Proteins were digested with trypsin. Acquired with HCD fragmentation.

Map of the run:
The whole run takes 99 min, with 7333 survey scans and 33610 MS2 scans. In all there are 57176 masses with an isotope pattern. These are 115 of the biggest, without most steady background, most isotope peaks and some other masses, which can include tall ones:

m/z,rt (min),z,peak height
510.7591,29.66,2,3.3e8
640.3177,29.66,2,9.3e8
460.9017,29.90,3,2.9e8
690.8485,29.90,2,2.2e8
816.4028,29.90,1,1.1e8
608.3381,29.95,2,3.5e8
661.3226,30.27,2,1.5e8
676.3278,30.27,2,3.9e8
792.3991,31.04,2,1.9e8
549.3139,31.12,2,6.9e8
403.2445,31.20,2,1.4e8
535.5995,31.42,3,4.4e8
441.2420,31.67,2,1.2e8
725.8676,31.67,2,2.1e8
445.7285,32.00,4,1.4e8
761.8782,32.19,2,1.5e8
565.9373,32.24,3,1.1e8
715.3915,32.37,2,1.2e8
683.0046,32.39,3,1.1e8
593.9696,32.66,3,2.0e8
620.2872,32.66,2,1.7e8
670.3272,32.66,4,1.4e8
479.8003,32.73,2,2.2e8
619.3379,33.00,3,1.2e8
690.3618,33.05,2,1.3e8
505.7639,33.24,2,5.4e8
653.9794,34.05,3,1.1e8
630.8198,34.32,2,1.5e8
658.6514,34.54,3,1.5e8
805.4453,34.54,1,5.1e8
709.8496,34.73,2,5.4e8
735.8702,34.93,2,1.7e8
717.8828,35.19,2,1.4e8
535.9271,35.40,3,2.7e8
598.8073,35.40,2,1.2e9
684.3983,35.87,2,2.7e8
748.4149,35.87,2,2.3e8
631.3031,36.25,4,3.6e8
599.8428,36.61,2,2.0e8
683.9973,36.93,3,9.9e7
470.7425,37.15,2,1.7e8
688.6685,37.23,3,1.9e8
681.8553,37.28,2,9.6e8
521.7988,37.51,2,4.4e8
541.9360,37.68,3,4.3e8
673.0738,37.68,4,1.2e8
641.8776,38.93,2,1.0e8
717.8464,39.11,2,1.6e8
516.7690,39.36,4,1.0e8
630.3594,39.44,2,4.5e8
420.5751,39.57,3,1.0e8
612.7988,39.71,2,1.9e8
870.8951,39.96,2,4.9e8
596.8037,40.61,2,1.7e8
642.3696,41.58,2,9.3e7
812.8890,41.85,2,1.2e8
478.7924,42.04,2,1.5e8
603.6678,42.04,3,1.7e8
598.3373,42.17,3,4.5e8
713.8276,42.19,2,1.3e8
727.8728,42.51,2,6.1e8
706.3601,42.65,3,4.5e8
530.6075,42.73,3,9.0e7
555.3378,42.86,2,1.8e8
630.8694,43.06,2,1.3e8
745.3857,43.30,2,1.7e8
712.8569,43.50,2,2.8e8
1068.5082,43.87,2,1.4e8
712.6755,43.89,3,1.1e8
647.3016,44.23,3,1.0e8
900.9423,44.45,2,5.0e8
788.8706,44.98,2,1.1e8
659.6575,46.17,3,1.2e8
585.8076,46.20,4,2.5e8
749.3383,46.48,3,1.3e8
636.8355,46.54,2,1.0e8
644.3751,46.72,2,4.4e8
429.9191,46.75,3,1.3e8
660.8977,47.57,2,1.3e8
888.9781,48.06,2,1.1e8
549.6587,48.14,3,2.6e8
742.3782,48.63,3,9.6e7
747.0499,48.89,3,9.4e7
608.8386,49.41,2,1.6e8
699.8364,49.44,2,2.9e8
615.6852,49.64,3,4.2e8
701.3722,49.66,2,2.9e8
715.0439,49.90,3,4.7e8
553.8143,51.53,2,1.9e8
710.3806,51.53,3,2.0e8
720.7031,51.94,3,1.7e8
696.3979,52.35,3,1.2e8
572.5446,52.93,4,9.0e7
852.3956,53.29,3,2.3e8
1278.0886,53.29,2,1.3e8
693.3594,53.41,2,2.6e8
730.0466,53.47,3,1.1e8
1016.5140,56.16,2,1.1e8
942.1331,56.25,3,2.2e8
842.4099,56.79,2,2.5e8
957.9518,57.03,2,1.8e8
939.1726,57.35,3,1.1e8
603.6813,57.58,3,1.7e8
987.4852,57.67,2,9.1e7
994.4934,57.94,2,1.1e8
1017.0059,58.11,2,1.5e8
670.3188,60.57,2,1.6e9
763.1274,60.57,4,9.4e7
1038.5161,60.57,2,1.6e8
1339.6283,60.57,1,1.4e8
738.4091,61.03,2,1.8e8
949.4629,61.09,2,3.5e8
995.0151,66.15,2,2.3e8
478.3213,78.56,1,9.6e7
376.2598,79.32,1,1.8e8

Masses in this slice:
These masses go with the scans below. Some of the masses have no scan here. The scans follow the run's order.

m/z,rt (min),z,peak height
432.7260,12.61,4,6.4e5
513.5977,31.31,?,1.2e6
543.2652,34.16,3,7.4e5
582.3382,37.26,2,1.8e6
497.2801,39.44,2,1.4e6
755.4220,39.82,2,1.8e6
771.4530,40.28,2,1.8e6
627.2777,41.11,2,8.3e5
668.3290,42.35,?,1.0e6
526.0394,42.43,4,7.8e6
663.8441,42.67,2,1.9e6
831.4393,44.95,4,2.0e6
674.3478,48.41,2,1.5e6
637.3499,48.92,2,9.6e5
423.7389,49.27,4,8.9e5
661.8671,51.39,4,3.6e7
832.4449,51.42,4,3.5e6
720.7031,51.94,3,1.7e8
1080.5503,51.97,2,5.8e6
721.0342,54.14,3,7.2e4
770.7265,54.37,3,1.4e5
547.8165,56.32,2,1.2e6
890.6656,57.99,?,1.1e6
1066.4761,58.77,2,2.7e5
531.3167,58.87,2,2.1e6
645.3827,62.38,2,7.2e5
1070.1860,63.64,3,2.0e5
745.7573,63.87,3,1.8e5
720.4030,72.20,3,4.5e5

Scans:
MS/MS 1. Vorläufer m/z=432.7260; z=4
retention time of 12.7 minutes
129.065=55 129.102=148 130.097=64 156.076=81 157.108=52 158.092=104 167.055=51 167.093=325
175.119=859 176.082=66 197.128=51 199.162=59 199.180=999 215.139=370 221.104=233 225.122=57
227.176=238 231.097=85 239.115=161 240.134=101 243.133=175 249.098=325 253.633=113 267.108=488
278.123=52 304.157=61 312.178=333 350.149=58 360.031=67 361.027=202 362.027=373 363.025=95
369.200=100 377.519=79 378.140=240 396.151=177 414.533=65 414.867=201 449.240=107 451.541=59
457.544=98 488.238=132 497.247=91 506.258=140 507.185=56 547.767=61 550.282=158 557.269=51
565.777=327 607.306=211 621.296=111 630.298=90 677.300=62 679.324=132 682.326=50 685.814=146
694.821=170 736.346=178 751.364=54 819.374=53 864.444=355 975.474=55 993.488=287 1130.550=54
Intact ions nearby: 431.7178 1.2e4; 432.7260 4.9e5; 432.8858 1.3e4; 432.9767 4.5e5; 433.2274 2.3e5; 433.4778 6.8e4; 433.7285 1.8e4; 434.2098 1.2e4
Peak identities: {"175.119": "y1 +R", "312.178": "y2 +H", "506.258": "y3 +H[+57.0215]", "253.633": "y3++", "607.306": "y4 +T", "304.157": "y4++", "736.346": "y5 +E", "993.488": "y7 +EK", "497.247": "y7++", "1130.550": "y8 +H", "565.777": "y8++", "377.519": "y8+++", "630.298": "y9++ +E", "694.821": "y10++ +E", "751.364": "y11++ +L", "227.176": "b2 +IL", "864.444": "b7", "157.108": "y1-H2O", "158.092": "y1-NH3", "975.474": "y7-H2O", "488.238": "y7-H2O++", "557.269": "y8-NH3++", "621.296": "y9-H2O++", "685.814": "y10-H2O++", "199.180": "a2", "215.139": "LE-CO internal", "225.122": "LE-H2O internal", "231.097": "ET internal", "239.115": "EH-CO internal", "243.133": "LE internal", "249.098": "EH-H2O internal", "267.108": "EH internal", "378.140": "EEH-H2O internal", "396.151": "EEH internal"}
Rank 1: ILLEEHEKETH[+57.0215]HR
Probability: 0.55
Competing matches: ILLEEHEKETHH[+57.0215]R 0.20; something unlisted 0.25

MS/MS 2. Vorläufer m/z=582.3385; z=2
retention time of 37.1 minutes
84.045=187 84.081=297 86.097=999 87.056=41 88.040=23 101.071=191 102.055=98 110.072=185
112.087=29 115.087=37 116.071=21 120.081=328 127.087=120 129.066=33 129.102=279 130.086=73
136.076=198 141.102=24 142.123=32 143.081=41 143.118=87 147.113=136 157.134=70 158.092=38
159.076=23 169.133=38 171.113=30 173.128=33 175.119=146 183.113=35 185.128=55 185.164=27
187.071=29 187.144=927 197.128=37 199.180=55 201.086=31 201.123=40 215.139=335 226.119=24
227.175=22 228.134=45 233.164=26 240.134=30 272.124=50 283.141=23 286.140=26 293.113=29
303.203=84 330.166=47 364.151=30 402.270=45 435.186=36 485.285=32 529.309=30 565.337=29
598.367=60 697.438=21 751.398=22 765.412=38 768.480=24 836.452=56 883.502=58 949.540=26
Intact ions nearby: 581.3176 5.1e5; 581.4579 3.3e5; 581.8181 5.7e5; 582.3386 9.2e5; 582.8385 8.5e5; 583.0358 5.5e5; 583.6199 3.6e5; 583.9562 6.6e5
Peak identities: {"147.113": "y1 +K", "303.203": "y3 +GV", "402.270": "y4 +V", "565.337": "y5 +Y", "765.412": "y7 +AE", "836.452": "y8 +A", "949.540": "y9 +I", "215.139": "b2 +TL", "129.102": "y1-H2O", "130.086": "y1-NH3", "197.128": "b2-H2O", "187.144": "a2", "115.087": "AA-CO internal", "143.081": "AA internal", "157.134": "IA-CO internal", "185.128": "IA internal", "199.180": "LI-CO internal", "201.086": "AE internal", "227.175": "LI internal", "272.124": "AAE internal", "293.113": "EY internal", "364.151": "AEY internal", "435.186": "AAEY internal", "84.045": "immonium E-H2O", "84.081": "immonium K-NH3", "86.097": "immonium L/I", "102.055": "immonium E", "136.076": "immonium Y"}
Rank 1: TLIAAEYVGVK
Probability: 0.99

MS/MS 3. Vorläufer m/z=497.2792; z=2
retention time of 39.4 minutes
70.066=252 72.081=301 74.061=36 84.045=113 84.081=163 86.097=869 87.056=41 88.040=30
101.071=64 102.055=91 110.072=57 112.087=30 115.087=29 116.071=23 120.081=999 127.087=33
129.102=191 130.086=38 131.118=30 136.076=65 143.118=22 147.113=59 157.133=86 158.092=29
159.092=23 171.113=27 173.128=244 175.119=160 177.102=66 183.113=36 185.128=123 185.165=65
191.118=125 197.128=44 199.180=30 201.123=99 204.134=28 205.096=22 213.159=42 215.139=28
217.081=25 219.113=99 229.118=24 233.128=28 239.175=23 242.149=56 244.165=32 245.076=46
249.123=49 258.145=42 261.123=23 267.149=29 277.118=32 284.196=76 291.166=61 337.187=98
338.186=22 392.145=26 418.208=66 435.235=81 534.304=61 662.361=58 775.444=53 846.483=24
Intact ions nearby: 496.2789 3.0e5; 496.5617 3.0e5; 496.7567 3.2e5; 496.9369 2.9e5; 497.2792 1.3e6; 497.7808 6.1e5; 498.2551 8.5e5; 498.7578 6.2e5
Peak identities: {"175.119": "y1 +R", "338.186": "y2 +Y", "435.235": "y3 +P", "534.304": "y4 +V", "662.361": "y5 +Q", "775.444": "y6 +L", "846.483": "y7 +A", "219.113": "b2 +FA", "158.092": "y1-NH3", "418.208": "y3-NH3", "191.118": "a2", "157.133": "AL-CO internal", "185.128": "AL internal", "197.128": "VP internal", "233.128": "PY-CO internal", "242.149": "LQ internal", "261.123": "PY internal", "70.066": "immonium P", "72.081": "immonium V", "84.045": "immonium Q-NH3", "86.097": "immonium L/I", "101.071": "immonium Q", "112.087": "immonium R-NH3", "120.081": "immonium F", "136.076": "immonium Y"}
Rank 1: FALQVPYR
Probability: 0.99

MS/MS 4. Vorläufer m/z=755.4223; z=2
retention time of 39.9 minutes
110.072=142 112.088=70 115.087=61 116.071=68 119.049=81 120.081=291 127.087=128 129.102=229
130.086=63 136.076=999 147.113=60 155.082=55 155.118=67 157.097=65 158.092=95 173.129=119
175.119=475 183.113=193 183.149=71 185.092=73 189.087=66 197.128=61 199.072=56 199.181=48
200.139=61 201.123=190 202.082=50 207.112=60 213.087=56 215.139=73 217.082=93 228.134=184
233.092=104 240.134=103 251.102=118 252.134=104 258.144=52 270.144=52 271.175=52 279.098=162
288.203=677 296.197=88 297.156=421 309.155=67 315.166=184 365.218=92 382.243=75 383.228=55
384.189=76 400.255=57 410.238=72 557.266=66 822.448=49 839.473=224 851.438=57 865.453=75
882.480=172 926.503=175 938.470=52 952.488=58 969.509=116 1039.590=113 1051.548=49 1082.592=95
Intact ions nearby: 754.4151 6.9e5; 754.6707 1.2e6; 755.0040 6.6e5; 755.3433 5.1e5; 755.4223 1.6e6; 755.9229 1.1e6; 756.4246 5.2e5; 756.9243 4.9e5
Peak identities: {"175.119": "y1 +R", "882.480": "y7", "969.509": "y8 +S", "1082.592": "y9 +I", "228.134": "b3 +GGL", "315.166": "b4 +S", "158.092": "y1-NH3", "865.453": "y7-NH3", "952.488": "y8-NH3", "297.156": "b4-H2O", "410.238": "b5-H2O", "200.139": "a3", "240.134": "GLS-H2O internal", "258.144": "GLS internal", "112.088": "immonium R-NH3"}
Rank 1: GGLSIISPPEK[+57.0215]QAR
Probability: 0.30
Competing matches: GGLSIISPPE[+57.0215]KQAR 0.10; something unlisted 0.60

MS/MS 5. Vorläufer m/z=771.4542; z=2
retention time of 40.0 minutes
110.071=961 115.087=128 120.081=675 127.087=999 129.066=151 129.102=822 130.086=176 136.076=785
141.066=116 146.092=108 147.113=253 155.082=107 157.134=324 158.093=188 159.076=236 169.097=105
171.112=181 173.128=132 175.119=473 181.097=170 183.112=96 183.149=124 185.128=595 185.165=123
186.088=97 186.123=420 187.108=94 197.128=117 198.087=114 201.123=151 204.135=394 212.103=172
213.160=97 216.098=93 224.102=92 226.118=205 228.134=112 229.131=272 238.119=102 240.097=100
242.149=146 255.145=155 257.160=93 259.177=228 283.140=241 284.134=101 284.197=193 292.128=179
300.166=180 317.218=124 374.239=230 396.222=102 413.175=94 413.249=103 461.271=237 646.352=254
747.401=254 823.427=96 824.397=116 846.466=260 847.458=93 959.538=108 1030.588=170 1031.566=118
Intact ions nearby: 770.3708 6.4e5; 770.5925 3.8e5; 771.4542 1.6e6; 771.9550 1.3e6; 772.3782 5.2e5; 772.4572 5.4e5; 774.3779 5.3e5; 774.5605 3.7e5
Peak identities: {"147.113": "y1 +K", "204.135": "y2 +G", "317.218": "y3 +I", "374.239": "y4 +G", "461.271": "y5 +S", "646.352": "y8 +GGA", "747.401": "y9 +T", "846.466": "y10 +V", "1030.588": "y12 +AI", "185.128": "b2 +LA", "242.149": "b3 +G", "413.249": "b4 +K[+43.0058]", "129.102": "y1-H2O", "130.086": "y1-NH3", "186.123": "y2-H2O", "187.108": "y2-NH3", "396.222": "b4-NH3", "157.134": "a2", "186.088": "GGA internal", "198.087": "TGG-H2O internal", "216.098": "TGG internal", "228.134": "GIG internal", "284.197": "VAI internal", "300.166": "AGK[+43.0058] internal"}
Rank 1: LAGK[+43.0058]VAIVTGGASGIGK
Probability: 0.90

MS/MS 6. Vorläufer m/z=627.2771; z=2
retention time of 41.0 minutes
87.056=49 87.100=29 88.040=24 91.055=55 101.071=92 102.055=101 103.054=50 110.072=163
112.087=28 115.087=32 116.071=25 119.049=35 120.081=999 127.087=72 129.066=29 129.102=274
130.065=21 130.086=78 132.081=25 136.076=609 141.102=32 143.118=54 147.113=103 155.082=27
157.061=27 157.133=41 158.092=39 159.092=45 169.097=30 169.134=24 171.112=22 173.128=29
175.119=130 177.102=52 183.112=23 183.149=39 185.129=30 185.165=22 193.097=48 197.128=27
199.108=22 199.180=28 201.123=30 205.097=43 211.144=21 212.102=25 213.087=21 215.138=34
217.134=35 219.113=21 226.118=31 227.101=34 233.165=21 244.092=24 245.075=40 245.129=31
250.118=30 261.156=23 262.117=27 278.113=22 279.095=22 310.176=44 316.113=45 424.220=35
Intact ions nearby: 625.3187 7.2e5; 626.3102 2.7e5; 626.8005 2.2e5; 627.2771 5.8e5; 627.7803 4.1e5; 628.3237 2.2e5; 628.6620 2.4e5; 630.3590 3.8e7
Peak identities: {"147.113": "y1 +K", "310.176": "y2 +Y", "424.220": "y3 +N", "205.097": "b2 +FG", "129.102": "y1-H2O", "130.086": "y1-NH3", "177.102": "a2", "219.113": "AF internal", "245.075": "DE internal", "250.118": "NY-CO internal", "262.117": "FN internal", "278.113": "NY internal", "279.095": "YD internal", "316.113": "DEA internal", "87.056": "immonium N", "88.040": "immonium D", "102.055": "immonium E", "120.081": "immonium F", "136.076": "immonium Y"}
Rank 1: FGYDEAFNYK
Probability: 0.90

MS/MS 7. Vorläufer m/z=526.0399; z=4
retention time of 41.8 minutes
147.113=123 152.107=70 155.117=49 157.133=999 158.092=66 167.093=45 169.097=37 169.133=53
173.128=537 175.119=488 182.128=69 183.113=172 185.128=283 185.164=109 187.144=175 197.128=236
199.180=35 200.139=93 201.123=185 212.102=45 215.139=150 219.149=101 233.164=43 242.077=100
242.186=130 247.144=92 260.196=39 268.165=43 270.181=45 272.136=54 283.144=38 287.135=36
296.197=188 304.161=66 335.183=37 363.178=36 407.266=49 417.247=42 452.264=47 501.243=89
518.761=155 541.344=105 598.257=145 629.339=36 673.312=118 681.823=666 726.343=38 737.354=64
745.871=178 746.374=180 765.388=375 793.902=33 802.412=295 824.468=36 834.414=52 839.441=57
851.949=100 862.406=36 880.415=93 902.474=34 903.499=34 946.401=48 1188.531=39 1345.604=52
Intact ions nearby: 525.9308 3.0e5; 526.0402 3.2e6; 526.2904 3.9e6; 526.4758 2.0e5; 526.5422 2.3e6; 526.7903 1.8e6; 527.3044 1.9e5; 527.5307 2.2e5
Peak identities: {"175.119": "y1 +R", "304.161": "y2 +E", "417.247": "y3 +L", "765.388": "y6 +SFN", "880.415": "y7 +D", "518.761": "y8++ +R", "681.823": "y11++ +PND", "745.871": "y12++ +K", "802.412": "y13++ +L", "851.949": "y14++ +V", "902.474": "y15++ +T", "185.128": "b2 +AI", "158.092": "y1-NH3", "287.135": "y2-NH3", "862.406": "y7-H2O", "1345.604": "y11-NH3", "673.312": "y11-NH3++", "737.354": "y12-NH3++", "793.902": "y13-NH3++", "157.133": "a2", "173.128": "TV-CO internal", "183.113": "TV-H2O internal", "187.144": "LT-CO internal", "197.128": "LT-H2O internal", "201.123": "TV internal", "212.102": "PN internal", "215.139": "LT internal", "242.186": "LK internal", "272.136": "DR internal", "598.257": "PNDRD internal", "746.374": "y12++ iso1"}
Rank 1: AILTVLKPNDRDSFNLER
Probability: 0.99

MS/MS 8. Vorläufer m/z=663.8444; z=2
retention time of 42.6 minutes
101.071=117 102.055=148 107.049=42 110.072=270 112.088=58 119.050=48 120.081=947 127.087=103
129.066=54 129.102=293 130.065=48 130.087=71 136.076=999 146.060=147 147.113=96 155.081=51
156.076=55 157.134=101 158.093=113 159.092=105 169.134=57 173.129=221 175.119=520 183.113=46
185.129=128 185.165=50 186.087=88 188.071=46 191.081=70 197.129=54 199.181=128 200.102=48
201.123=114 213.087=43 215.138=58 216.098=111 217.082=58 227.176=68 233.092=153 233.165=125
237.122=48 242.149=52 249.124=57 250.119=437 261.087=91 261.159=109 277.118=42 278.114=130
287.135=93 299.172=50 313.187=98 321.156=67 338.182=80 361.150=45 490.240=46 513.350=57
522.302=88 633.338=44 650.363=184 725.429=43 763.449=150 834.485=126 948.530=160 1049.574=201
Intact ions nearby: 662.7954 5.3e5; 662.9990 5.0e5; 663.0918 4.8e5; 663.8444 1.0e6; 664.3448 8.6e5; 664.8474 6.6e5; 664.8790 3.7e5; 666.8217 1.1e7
Peak identities: {"175.119": "y1 +R", "338.182": "y2 +Y", "522.302": "y4 +AL", "650.363": "y5 +Q", "763.449": "y6 +I", "834.485": "y7 +A", "948.530": "y8 +N", "1049.574": "y9 +T", "278.114": "b2 +NY", "158.093": "y1-NH3", "321.156": "y2-NH3", "633.338": "y5-NH3", "261.087": "b2-NH3", "361.150": "b3-H2O", "250.119": "a2", "157.134": "AI-CO internal", "185.129": "AI internal", "186.087": "NA internal", "200.102": "QA internal", "216.098": "TN internal", "242.149": "IQ internal", "287.135": "TNA internal", "299.172": "NAI internal", "313.187": "AIQ internal", "101.071": "immonium Q", "112.088": "immonium R-NH3", "136.076": "immonium Y"}
Rank 1: NYTNAIQALYR
Probability: 0.99

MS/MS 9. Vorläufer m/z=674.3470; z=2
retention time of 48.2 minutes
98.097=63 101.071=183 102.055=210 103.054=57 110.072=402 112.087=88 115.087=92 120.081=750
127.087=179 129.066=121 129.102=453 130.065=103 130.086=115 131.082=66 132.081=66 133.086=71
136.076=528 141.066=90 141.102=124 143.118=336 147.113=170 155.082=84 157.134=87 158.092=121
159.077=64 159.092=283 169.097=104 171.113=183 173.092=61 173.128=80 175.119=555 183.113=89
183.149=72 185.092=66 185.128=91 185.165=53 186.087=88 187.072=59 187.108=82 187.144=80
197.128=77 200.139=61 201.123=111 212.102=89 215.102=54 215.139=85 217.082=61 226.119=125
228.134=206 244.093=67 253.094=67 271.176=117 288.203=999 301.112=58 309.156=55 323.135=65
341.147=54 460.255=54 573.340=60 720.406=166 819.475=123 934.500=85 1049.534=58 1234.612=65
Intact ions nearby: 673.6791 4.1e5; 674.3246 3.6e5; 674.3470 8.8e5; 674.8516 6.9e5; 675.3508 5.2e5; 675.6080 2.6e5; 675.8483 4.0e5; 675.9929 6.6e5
Peak identities: {"175.119": "y1 +R", "288.203": "y2 +I", "460.255": "y4 +GD", "573.340": "y5 +I", "720.406": "y6 +F", "819.475": "y7 +V", "934.500": "y8 +D", "1049.534": "y9 +D", "1234.612": "y12 +GGA", "171.113": "b2 +IG", "228.134": "b3 +G", "158.092": "y1-NH3", "271.176": "y2-NH3", "143.118": "a2", "200.139": "a3", "101.071": "GA-CO internal", "129.066": "GA internal", "159.077": "AD-CO internal", "186.087": "GGA internal", "187.072": "AD internal", "187.108": "DV-CO internal", "215.102": "DV internal", "244.093": "GAD internal", "301.112": "GGAD internal", "112.087": "immonium R-NH3", "120.081": "immonium F"}
Rank 1: IGGADDVFIGDIR
Probability: 0.99

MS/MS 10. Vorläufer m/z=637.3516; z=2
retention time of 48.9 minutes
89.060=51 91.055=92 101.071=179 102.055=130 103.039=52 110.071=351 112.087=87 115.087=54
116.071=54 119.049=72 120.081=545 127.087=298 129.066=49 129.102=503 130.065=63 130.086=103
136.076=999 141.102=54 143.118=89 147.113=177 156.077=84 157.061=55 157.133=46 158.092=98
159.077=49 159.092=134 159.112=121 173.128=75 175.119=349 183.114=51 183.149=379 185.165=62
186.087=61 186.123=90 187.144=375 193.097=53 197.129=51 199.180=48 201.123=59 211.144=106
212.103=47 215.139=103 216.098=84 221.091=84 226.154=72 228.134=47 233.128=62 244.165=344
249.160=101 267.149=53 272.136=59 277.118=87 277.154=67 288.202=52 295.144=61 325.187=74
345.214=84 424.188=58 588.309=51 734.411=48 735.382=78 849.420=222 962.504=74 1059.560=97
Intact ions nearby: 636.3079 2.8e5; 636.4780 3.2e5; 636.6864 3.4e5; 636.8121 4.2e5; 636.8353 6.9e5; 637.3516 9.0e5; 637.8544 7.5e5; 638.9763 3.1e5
Peak identities: {"175.119": "y1 +R", "588.309": "y4 +LNE[+57.0215]", "735.382": "y5 +F", "849.420": "y6 +N", "962.504": "y7 +I", "1059.560": "y8 +P", "215.139": "b2 +TL", "158.092": "y1-NH3", "197.129": "b2-H2O", "187.144": "a2", "325.187": "PIN internal", "112.087": "immonium R-NH3", "120.081": "immonium F"}
Rank 1: TLPINFLNE[+57.0215]R
Probability: 0.70
Competing matches: something unlisted 0.30

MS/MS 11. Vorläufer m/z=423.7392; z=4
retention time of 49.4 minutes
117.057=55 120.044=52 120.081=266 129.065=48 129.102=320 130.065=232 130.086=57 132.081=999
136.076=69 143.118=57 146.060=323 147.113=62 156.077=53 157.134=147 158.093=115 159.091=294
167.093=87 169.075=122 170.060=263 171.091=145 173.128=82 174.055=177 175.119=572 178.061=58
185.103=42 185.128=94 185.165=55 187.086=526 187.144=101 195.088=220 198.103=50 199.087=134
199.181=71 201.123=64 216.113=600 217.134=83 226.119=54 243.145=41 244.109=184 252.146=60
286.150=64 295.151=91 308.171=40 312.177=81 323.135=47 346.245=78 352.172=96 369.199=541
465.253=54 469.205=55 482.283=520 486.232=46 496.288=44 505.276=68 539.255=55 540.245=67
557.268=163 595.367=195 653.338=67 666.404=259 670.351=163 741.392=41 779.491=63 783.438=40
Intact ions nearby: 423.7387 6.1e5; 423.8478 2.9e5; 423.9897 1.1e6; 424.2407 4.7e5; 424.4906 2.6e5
Peak identities: {"175.119": "y1 +R", "312.177": "y2 +H", "369.199": "y3 +G", "185.103": "y3++", "482.283": "y4 +L", "595.367": "y5 +I", "666.404": "y6 +A", "779.491": "y7 +I", "244.109": "b2 +GW", "158.093": "y1-NH3", "295.151": "y2-NH3", "352.172": "y3-NH3", "465.253": "y4-NH3", "216.113": "a2", "308.171": "LGH internal", "159.091": "immonium W"}
Rank 1: GWGADNKAIIAILGHR
Probability: 0.99

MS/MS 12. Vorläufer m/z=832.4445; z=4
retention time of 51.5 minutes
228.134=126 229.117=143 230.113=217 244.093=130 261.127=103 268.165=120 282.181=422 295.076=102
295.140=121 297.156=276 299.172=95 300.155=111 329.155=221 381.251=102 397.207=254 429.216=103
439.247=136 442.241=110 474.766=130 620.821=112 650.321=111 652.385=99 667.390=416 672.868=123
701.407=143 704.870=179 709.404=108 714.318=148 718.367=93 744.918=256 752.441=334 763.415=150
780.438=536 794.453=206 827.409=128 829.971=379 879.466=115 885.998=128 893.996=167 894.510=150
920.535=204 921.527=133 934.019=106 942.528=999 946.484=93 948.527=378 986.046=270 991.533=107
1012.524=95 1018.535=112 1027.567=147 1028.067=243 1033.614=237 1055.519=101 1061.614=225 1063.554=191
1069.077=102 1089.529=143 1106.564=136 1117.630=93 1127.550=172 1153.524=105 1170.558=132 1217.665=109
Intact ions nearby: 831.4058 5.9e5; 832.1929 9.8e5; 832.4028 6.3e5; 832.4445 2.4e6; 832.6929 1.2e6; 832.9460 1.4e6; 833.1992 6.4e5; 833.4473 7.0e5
Peak identities: {"667.390": "y5", "329.155": "b3 +GDR", "442.241": "b4 +L", "652.385": "b6 +PL", "709.404": "b7 +G", "780.438": "b8 +A", "439.247": "b9++ +P", "948.527": "b10 +A", "474.766": "b10++", "1061.614": "b11 +L", "763.415": "b8-NH3", "946.484": "b19-H2O++", "752.441": "a8", "920.535": "a10", "1033.614": "a11", "268.165": "PLG internal", "282.181": "PAL internal", "297.156": "GAPA internal", "300.155": "Q[+0.9840]AV internal", "381.251": "LPLG internal", "397.207": "PQ[+0.9840]AV internal", "429.216": "PALM[+15.9949] internal"}
Rank 1: GDRLPLGAPALM[+15.9949]MSPQ[+0.9840]AVSPGLVRPELLHER at M+2
Probability: 0.45
Competing matches: GDRLPLGAPALMM[+15.9949]SPQAVSPGLVRPELLHER at M+3 0.20; GDRLPLGAPALMMSPQAVSP[+15.9949]GLVRPELLHER at M+3 0.15; GDRLPLGAPALM[+15.9949]MSPQAVSPGLVRPELLHER at M+3 0.10; something unlisted 0.10

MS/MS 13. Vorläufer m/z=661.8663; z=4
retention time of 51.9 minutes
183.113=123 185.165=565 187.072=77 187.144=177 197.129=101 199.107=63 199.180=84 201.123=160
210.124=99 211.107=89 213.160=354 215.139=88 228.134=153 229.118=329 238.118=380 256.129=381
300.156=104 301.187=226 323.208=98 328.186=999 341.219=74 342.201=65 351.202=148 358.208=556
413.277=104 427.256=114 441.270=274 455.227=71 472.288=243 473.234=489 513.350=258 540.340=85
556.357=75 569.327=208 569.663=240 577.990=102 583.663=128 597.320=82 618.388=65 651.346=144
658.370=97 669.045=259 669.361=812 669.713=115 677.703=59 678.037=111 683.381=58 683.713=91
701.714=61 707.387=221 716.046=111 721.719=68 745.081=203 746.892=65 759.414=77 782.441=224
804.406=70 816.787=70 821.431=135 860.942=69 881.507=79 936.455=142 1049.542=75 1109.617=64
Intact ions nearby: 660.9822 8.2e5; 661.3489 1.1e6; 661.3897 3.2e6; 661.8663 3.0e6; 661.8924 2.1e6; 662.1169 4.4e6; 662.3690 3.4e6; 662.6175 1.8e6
Peak identities: {"513.350": "y4", "358.208": "y6++ +SD", "721.719": "y18+++", "759.414": "y19+++ +L", "256.129": "b3 +GPT", "238.118": "b3-H2O", "351.202": "b4-H2O", "228.134": "a3"}
Rank 1: GPTLLEALDQINEPK[+57.0215]RPSDKPLR
Probability: 0.20
Competing matches: GPTLLEALDQINE[+57.0215]PKRPSDKPLR 0.05; GPTLLE[+57.0215]ALDQINEPKRPSDKPLR 0.05; something unlisted 0.70

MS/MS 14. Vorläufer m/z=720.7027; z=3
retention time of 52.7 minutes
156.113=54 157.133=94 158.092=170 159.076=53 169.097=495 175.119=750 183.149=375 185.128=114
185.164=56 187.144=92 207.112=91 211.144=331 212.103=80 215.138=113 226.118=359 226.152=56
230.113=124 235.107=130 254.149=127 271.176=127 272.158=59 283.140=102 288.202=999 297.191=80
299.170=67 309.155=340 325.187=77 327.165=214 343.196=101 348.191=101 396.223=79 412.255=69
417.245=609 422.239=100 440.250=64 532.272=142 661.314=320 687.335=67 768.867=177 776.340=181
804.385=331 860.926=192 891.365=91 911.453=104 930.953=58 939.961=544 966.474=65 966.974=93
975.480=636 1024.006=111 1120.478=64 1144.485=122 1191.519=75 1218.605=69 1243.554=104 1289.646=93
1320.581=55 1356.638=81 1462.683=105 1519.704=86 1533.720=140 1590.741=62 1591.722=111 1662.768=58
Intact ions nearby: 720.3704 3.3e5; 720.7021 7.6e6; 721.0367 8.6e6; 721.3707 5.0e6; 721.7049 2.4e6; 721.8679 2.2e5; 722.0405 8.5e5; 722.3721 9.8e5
Peak identities: {"175.119": "y1 +R", "288.202": "y2 +L", "417.245": "y3 +E", "532.272": "y4 +D", "661.314": "y5 +E", "776.340": "y6 +D", "891.365": "y7 +D", "687.335": "y11++", "768.867": "y12++ +Y", "804.385": "y13++ +A", "860.926": "y14++ +I", "911.453": "y15++ +T", "939.961": "y16++ +G", "975.480": "y17++ +A", "1024.006": "y18++ +P", "211.144": "b2 +LP", "440.250": "b5 +AGT", "158.092": "y1-NH3", "271.176": "y2-NH3", "1144.485": "y9-NH3", "1243.554": "y10-NH3", "1356.638": "y11-NH3", "1519.704": "y12-NH3", "1590.741": "y13-NH3", "930.953": "y16-H2O++", "966.474": "y17-H2O++", "966.974": "y17-NH3++", "422.239": "b5-H2O", "183.149": "a2", "412.255": "a5", "157.133": "IA-CO internal", "159.076": "GT internal", "169.097": "PA internal", "185.128": "IA internal", "187.144": "TI-CO internal", "207.112": "AY-CO internal", "212.103": "AGT-H2O internal", "215.138": "TI internal", "226.118": "PAG internal", "230.113": "AGT internal", "235.107": "AY internal", "254.149": "GTI-H2O internal", "272.158": "GTI internal", "327.165": "PAGT internal", "343.196": "AGTI internal", "348.191": "IAY internal"}
Rank 1: LPAGTIAYLVNRDDEDELR
Probability: 0.99

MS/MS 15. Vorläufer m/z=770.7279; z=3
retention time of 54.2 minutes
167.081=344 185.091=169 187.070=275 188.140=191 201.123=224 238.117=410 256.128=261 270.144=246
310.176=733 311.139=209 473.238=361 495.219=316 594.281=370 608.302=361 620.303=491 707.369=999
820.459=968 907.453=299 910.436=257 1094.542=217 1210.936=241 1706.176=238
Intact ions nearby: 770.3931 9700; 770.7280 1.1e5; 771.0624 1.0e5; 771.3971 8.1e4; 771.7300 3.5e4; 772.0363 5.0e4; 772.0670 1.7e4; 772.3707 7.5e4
Peak identities: {"310.176": "y2 +YK", "473.238": "y3 +Y", "620.303": "y4 +F", "907.453": "y7 +STV", "594.281": "b5", "707.369": "b6 +L", "820.459": "b7 +I", "167.081": "PS-H2O internal", "185.091": "PS internal", "187.070": "GE internal", "201.123": "TV internal", "238.117": "PSA-H2O internal", "256.128": "PSA internal", "311.139": "FY internal", "495.219": "IDEH internal"}
Rank 1: VIDEHLIPSAAAGESTVFYYK
Probability: 0.90

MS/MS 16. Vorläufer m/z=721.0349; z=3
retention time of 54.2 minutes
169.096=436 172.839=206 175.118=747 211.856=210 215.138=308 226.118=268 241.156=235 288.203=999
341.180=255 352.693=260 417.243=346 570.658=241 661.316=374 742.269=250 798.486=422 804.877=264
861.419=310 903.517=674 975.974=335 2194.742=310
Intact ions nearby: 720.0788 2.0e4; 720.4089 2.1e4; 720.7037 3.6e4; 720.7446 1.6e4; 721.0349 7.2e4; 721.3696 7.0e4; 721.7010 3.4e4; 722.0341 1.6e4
Compared with scan 14, this peptide measures about 1.00 Da heavier. Shared peaks include that scan's y1, y2, y3 and y5. Moved by the same mass, divided by the ion's charge: scan 14's y13++ to 804.877, y14++ to 861.419, y17++ to 975.974.
Peak identities: {"175.118": "y1 +R", "288.203": "y2 +L", "417.243": "y3 +E", "661.316": "y5 +ED", "804.877": "y13++", "861.419": "y14++ +I", "975.974": "y17++ +AGT", "169.096": "PA internal", "215.138": "TI internal", "226.118": "PAG internal"}
Rank 1: LPAGTIAYLVN[+0.9840]RDDEDELR
Probability: 0.80
Competing matches: something unlisted 0.20

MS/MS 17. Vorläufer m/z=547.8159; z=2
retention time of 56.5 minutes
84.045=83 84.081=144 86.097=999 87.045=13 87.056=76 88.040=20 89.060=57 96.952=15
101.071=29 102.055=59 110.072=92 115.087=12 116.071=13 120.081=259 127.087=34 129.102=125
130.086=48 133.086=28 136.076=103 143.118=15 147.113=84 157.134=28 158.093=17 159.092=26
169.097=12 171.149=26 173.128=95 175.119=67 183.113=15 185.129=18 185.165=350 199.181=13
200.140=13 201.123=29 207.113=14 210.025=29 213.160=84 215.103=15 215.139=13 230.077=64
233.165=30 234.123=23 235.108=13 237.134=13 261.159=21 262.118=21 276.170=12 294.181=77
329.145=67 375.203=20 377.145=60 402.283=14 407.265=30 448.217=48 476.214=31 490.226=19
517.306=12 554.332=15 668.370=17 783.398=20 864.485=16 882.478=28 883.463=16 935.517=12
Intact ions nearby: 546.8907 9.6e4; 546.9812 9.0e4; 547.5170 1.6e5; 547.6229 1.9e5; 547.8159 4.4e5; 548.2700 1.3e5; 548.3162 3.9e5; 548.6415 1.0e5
Peak identities: {"147.113": "y1 +K", "294.181": "y2 +F", "407.265": "y3 +L", "554.332": "y4 +F", "668.370": "y5 +N", "783.398": "y6 +D", "882.478": "y7 +V", "213.160": "b2 +LV", "129.102": "y1-H2O", "130.086": "y1-NH3", "276.170": "y2-H2O", "185.165": "a2", "215.103": "VD internal", "230.077": "DN internal", "233.165": "FL-CO internal", "234.123": "NF-CO internal", "261.159": "FL internal", "262.118": "NF internal", "329.145": "VDN internal", "375.203": "NFL internal", "377.145": "DNF internal", "476.214": "VDNF internal", "490.226": "DNFL internal", "84.081": "immonium K-NH3", "86.097": "immonium L/I", "87.056": "immonium N", "88.040": "immonium D", "120.081": "immonium F"}
Rank 1: LVVDNFLFK
Probability: 0.99

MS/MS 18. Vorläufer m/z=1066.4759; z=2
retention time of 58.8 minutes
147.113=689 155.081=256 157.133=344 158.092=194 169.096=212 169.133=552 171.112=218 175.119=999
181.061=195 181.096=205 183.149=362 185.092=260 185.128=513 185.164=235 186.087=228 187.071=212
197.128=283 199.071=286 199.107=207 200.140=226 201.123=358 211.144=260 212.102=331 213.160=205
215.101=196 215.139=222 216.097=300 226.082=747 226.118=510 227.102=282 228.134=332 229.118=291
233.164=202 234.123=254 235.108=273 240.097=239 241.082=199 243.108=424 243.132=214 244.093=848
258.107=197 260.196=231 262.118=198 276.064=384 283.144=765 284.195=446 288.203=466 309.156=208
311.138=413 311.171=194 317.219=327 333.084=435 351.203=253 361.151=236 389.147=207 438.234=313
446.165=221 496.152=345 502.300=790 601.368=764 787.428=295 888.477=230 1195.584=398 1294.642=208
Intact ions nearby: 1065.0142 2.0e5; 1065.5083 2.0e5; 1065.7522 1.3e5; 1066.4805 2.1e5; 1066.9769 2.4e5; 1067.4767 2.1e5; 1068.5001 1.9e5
Peak identities: {"147.113": "y1 +K", "260.196": "y2 +I", "317.219": "y3 +G", "502.300": "y5 +GQ", "601.368": "y6 +V", "787.428": "y8 +AD", "888.477": "y9 +T", "1195.584": "y11 +C[+57.0215]F", "1294.642": "y12 +V", "244.093": "b2 +EN", "226.082": "b2-H2O", "389.147": "b3-H2O", "446.165": "b4-H2O", "216.097": "a2", "243.108": "GQG internal", "333.084": "GC[+57.0215]D internal", "496.152": "YGC[+57.0215]D internal"}
Rank 1: ENYGC[+57.0215]DVVC[+57.0215]FTADVGQGIK
Probability: 0.99

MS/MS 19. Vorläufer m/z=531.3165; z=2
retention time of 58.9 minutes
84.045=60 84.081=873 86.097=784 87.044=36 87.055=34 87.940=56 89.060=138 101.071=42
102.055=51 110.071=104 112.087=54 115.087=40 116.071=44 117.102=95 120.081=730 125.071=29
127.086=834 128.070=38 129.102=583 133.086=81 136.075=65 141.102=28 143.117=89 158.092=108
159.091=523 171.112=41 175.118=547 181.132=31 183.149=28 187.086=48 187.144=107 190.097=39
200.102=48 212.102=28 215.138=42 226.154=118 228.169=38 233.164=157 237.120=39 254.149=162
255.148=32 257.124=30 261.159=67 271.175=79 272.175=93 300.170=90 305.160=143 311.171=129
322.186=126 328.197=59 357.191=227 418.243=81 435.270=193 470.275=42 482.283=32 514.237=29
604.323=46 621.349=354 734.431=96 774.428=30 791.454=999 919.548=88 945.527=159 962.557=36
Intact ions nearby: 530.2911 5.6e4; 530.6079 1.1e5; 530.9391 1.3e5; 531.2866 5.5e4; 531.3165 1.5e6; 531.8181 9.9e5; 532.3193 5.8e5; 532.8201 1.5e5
Peak identities: {"175.118": "y1 +R", "322.186": "y2 +F", "435.270": "y3 +L", "621.349": "y4 +W", "734.431": "y5 +L", "791.454": "y6 +G", "962.557": "y7 +K[+43.0058]", "271.175": "b2 +VK[+43.0058]", "328.197": "b3 +G", "158.092": "y1-NH3", "305.160": "y2-NH3", "418.243": "y3-NH3", "604.323": "y4-NH3", "774.428": "y6-NH3", "945.527": "y7-NH3", "254.149": "b2-NH3", "311.171": "b3-NH3", "143.117": "GL-CO internal", "171.112": "GL internal", "233.164": "LF-CO internal", "261.159": "LF internal", "272.175": "LW-CO internal", "300.170": "LW internal", "357.191": "GLW internal", "470.275": "GLWL internal", "86.097": "immonium L/I", "112.087": "immonium R-NH3", "120.081": "immonium F", "159.091": "immonium W"}
Rank 1: VK[+43.0058]GLWLFR
Probability: 0.80
Competing matches: [+43.0058]-VKGLWLFR 0.10

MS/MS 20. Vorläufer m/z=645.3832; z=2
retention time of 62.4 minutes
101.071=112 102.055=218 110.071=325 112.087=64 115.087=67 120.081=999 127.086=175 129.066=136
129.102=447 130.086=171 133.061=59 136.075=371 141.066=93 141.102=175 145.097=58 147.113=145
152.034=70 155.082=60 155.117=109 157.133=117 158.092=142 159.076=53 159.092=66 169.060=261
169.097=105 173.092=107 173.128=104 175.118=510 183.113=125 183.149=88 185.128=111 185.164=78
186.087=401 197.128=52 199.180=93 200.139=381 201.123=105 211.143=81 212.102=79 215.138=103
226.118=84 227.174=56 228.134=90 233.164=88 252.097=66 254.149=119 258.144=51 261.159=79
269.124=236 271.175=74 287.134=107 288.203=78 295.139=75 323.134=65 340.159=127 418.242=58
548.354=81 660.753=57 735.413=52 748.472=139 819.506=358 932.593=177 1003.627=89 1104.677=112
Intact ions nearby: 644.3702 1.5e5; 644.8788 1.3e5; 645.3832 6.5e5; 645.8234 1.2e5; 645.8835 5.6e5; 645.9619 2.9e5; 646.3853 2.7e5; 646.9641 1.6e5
Peak identities: {"175.118": "y1 +R", "288.203": "y2 +L", "548.354": "y4 +LF", "748.472": "y6 +SI", "819.506": "y7 +A", "932.593": "y8 +I", "1003.627": "y9 +A", "1104.677": "y10 +T", "186.087": "b2 +GQ", "287.134": "b3 +T", "271.175": "y2-NH3", "418.242": "y3-NH3", "169.060": "b2-NH3", "269.124": "b3-H2O", "340.159": "b4-H2O", "158.092": "a2", "141.066": "AS-H2O internal", "145.097": "TA-CO internal", "155.082": "TA-H2O internal", "157.133": "AI-CO internal", "159.076": "AS internal", "173.092": "TA internal", "173.128": "SI-CO internal", "183.113": "SI-H2O internal", "185.128": "AI internal", "199.180": "IL-CO internal", "201.123": "SI internal", "227.174": "IL internal", "233.164": "LF-CO internal", "261.159": "LF internal", "101.071": "immonium Q", "112.087": "immonium R-NH3", "120.081": "immonium F"}
Rank 1: GQTAIASILFLR
Probability: 0.99

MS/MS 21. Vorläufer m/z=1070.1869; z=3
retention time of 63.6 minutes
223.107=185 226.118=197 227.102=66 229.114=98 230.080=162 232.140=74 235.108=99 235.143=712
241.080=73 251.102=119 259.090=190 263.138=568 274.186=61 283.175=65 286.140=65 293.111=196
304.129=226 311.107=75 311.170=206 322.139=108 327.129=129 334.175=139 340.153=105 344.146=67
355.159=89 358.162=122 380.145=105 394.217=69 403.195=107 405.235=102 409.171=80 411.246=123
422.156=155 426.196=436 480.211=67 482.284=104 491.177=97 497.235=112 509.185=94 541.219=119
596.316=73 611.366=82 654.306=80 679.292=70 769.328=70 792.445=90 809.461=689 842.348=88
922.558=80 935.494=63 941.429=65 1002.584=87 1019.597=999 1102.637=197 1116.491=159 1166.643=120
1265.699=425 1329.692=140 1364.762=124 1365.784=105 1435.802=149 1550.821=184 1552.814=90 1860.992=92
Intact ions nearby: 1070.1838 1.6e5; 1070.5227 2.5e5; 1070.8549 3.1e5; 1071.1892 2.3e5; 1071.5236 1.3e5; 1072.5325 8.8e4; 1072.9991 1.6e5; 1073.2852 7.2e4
Peak identities: {"274.186": "y2 +VR", "411.246": "y3 +H", "611.366": "y5 +SL", "809.461": "y7 +PT", "405.235": "y7++", "922.558": "y8 +L", "1019.597": "y9 +P", "1166.643": "y10 +M[+15.9949]", "1329.692": "y11 +Y", "263.138": "b2 +VY", "334.175": "b3 +A", "842.348": "b7", "941.429": "b8 +V", "394.217": "y3-NH3", "792.445": "y7-NH3", "1002.584": "y9-NH3", "1102.637": "y10-CH4SO", "1265.699": "y11-CH4SO", "1364.762": "y12-CH4SO", "1435.802": "y13-CH4SO", "1550.821": "y14-CH4SO", "1860.992": "y17-CH4SO", "403.195": "b4-H2O", "235.143": "a2", "223.107": "SY-CO internal", "235.108": "YA internal", "241.080": "EE-H2O internal", "251.102": "SY internal", "259.090": "EE internal", "286.140": "VDA internal", "293.111": "YE internal", "304.129": "YAS-H2O internal", "311.107": "YM[+15.9949] internal", "311.170": "PNV internal", "322.139": "YAS internal", "327.129": "DPN internal", "344.146": "LDD internal", "358.162": "EEV internal", "380.145": "SYE internal", "422.156": "YEE internal", "426.196": "DPNV internal", "497.235": "PNVDA internal", "509.185": "SYEE internal"}
Rank 1: VYASYEEVLDDPNVDAVYM[+15.9949]PLPTSLHVR
Probability: 0.90

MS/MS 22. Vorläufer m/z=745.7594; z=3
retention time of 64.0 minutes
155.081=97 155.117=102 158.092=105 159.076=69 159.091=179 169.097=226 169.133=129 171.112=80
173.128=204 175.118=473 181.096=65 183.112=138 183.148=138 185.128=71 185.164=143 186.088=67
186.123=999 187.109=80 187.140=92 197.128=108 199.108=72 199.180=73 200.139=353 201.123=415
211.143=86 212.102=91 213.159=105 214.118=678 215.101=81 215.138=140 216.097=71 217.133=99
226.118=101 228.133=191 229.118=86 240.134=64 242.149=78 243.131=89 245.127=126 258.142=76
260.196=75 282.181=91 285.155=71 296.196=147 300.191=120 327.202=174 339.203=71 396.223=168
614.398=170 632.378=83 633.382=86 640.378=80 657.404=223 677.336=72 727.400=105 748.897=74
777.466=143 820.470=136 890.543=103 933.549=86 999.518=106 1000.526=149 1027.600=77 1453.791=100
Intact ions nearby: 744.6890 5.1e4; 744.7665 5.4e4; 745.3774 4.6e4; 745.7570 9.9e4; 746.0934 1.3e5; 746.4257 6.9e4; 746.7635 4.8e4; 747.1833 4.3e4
Peak identities: -
Rank 1: unidentified

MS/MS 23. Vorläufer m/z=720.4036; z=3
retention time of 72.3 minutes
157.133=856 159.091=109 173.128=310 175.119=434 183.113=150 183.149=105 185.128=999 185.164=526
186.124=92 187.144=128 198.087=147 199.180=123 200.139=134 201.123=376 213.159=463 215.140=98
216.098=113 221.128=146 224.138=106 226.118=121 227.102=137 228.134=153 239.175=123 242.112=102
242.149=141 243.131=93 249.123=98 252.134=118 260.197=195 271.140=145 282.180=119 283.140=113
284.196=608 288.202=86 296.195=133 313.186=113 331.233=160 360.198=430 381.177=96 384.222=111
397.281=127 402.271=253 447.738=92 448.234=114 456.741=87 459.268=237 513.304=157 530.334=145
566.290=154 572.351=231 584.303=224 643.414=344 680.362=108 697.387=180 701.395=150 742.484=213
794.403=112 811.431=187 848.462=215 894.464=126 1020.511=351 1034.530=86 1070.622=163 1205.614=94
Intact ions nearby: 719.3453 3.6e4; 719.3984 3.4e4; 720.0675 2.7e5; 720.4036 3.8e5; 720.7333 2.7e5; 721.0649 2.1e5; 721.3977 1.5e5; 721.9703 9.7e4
Peak identities: -
Rank 1: no confident match

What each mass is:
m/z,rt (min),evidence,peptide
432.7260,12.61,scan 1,ILLEEHEKETH[+57.0215]HR (uncertain)
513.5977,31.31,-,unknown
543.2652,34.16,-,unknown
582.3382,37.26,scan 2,TLIAAEYVGVK
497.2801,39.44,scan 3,FALQVPYR
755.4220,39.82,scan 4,GGLSIISPPEK[+57.0215]QAR (only a guess)
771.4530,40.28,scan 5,LAGK[+43.0058]VAIVTGGASGIGK
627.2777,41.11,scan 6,FGYDEAFNYK
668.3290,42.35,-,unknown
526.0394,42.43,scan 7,AILTVLKPNDRDSFNLER
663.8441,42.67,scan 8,NYTNAIQALYR
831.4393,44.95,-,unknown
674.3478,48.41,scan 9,IGGADDVFIGDIR
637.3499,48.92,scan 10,TLPINFLNE[+57.0215]R (uncertain)
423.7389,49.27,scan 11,GWGADNKAIIAILGHR
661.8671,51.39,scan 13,GPTLLEALDQINEPK[+57.0215]RPSDKPLR (only a guess)
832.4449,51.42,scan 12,GDRLPLGAPALM[+15.9949]MSPQ[+0.9840]AVSPGLVRPELLHER at M+2 (modification uncertain)
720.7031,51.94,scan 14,LPAGTIAYLVNRDDEDELR
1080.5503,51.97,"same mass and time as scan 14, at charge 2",LPAGTIAYLVNRDDEDELR
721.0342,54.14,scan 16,LPAGTIAYLVN[+0.9840]RDDEDELR (uncertain)
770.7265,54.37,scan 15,VIDEHLIPSAAAGESTVFYYK
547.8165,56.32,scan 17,LVVDNFLFK
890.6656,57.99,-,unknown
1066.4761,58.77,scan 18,ENYGC[+57.0215]DVVC[+57.0215]FTADVGQGIK
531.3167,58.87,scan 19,VK[+43.0058]GLWLFR (site uncertain)
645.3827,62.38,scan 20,GQTAIASILFLR
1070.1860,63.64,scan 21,VYASYEEVLDDPNVDAVYM[+15.9949]PLPTSLHVR
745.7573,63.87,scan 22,unknown
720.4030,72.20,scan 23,unknown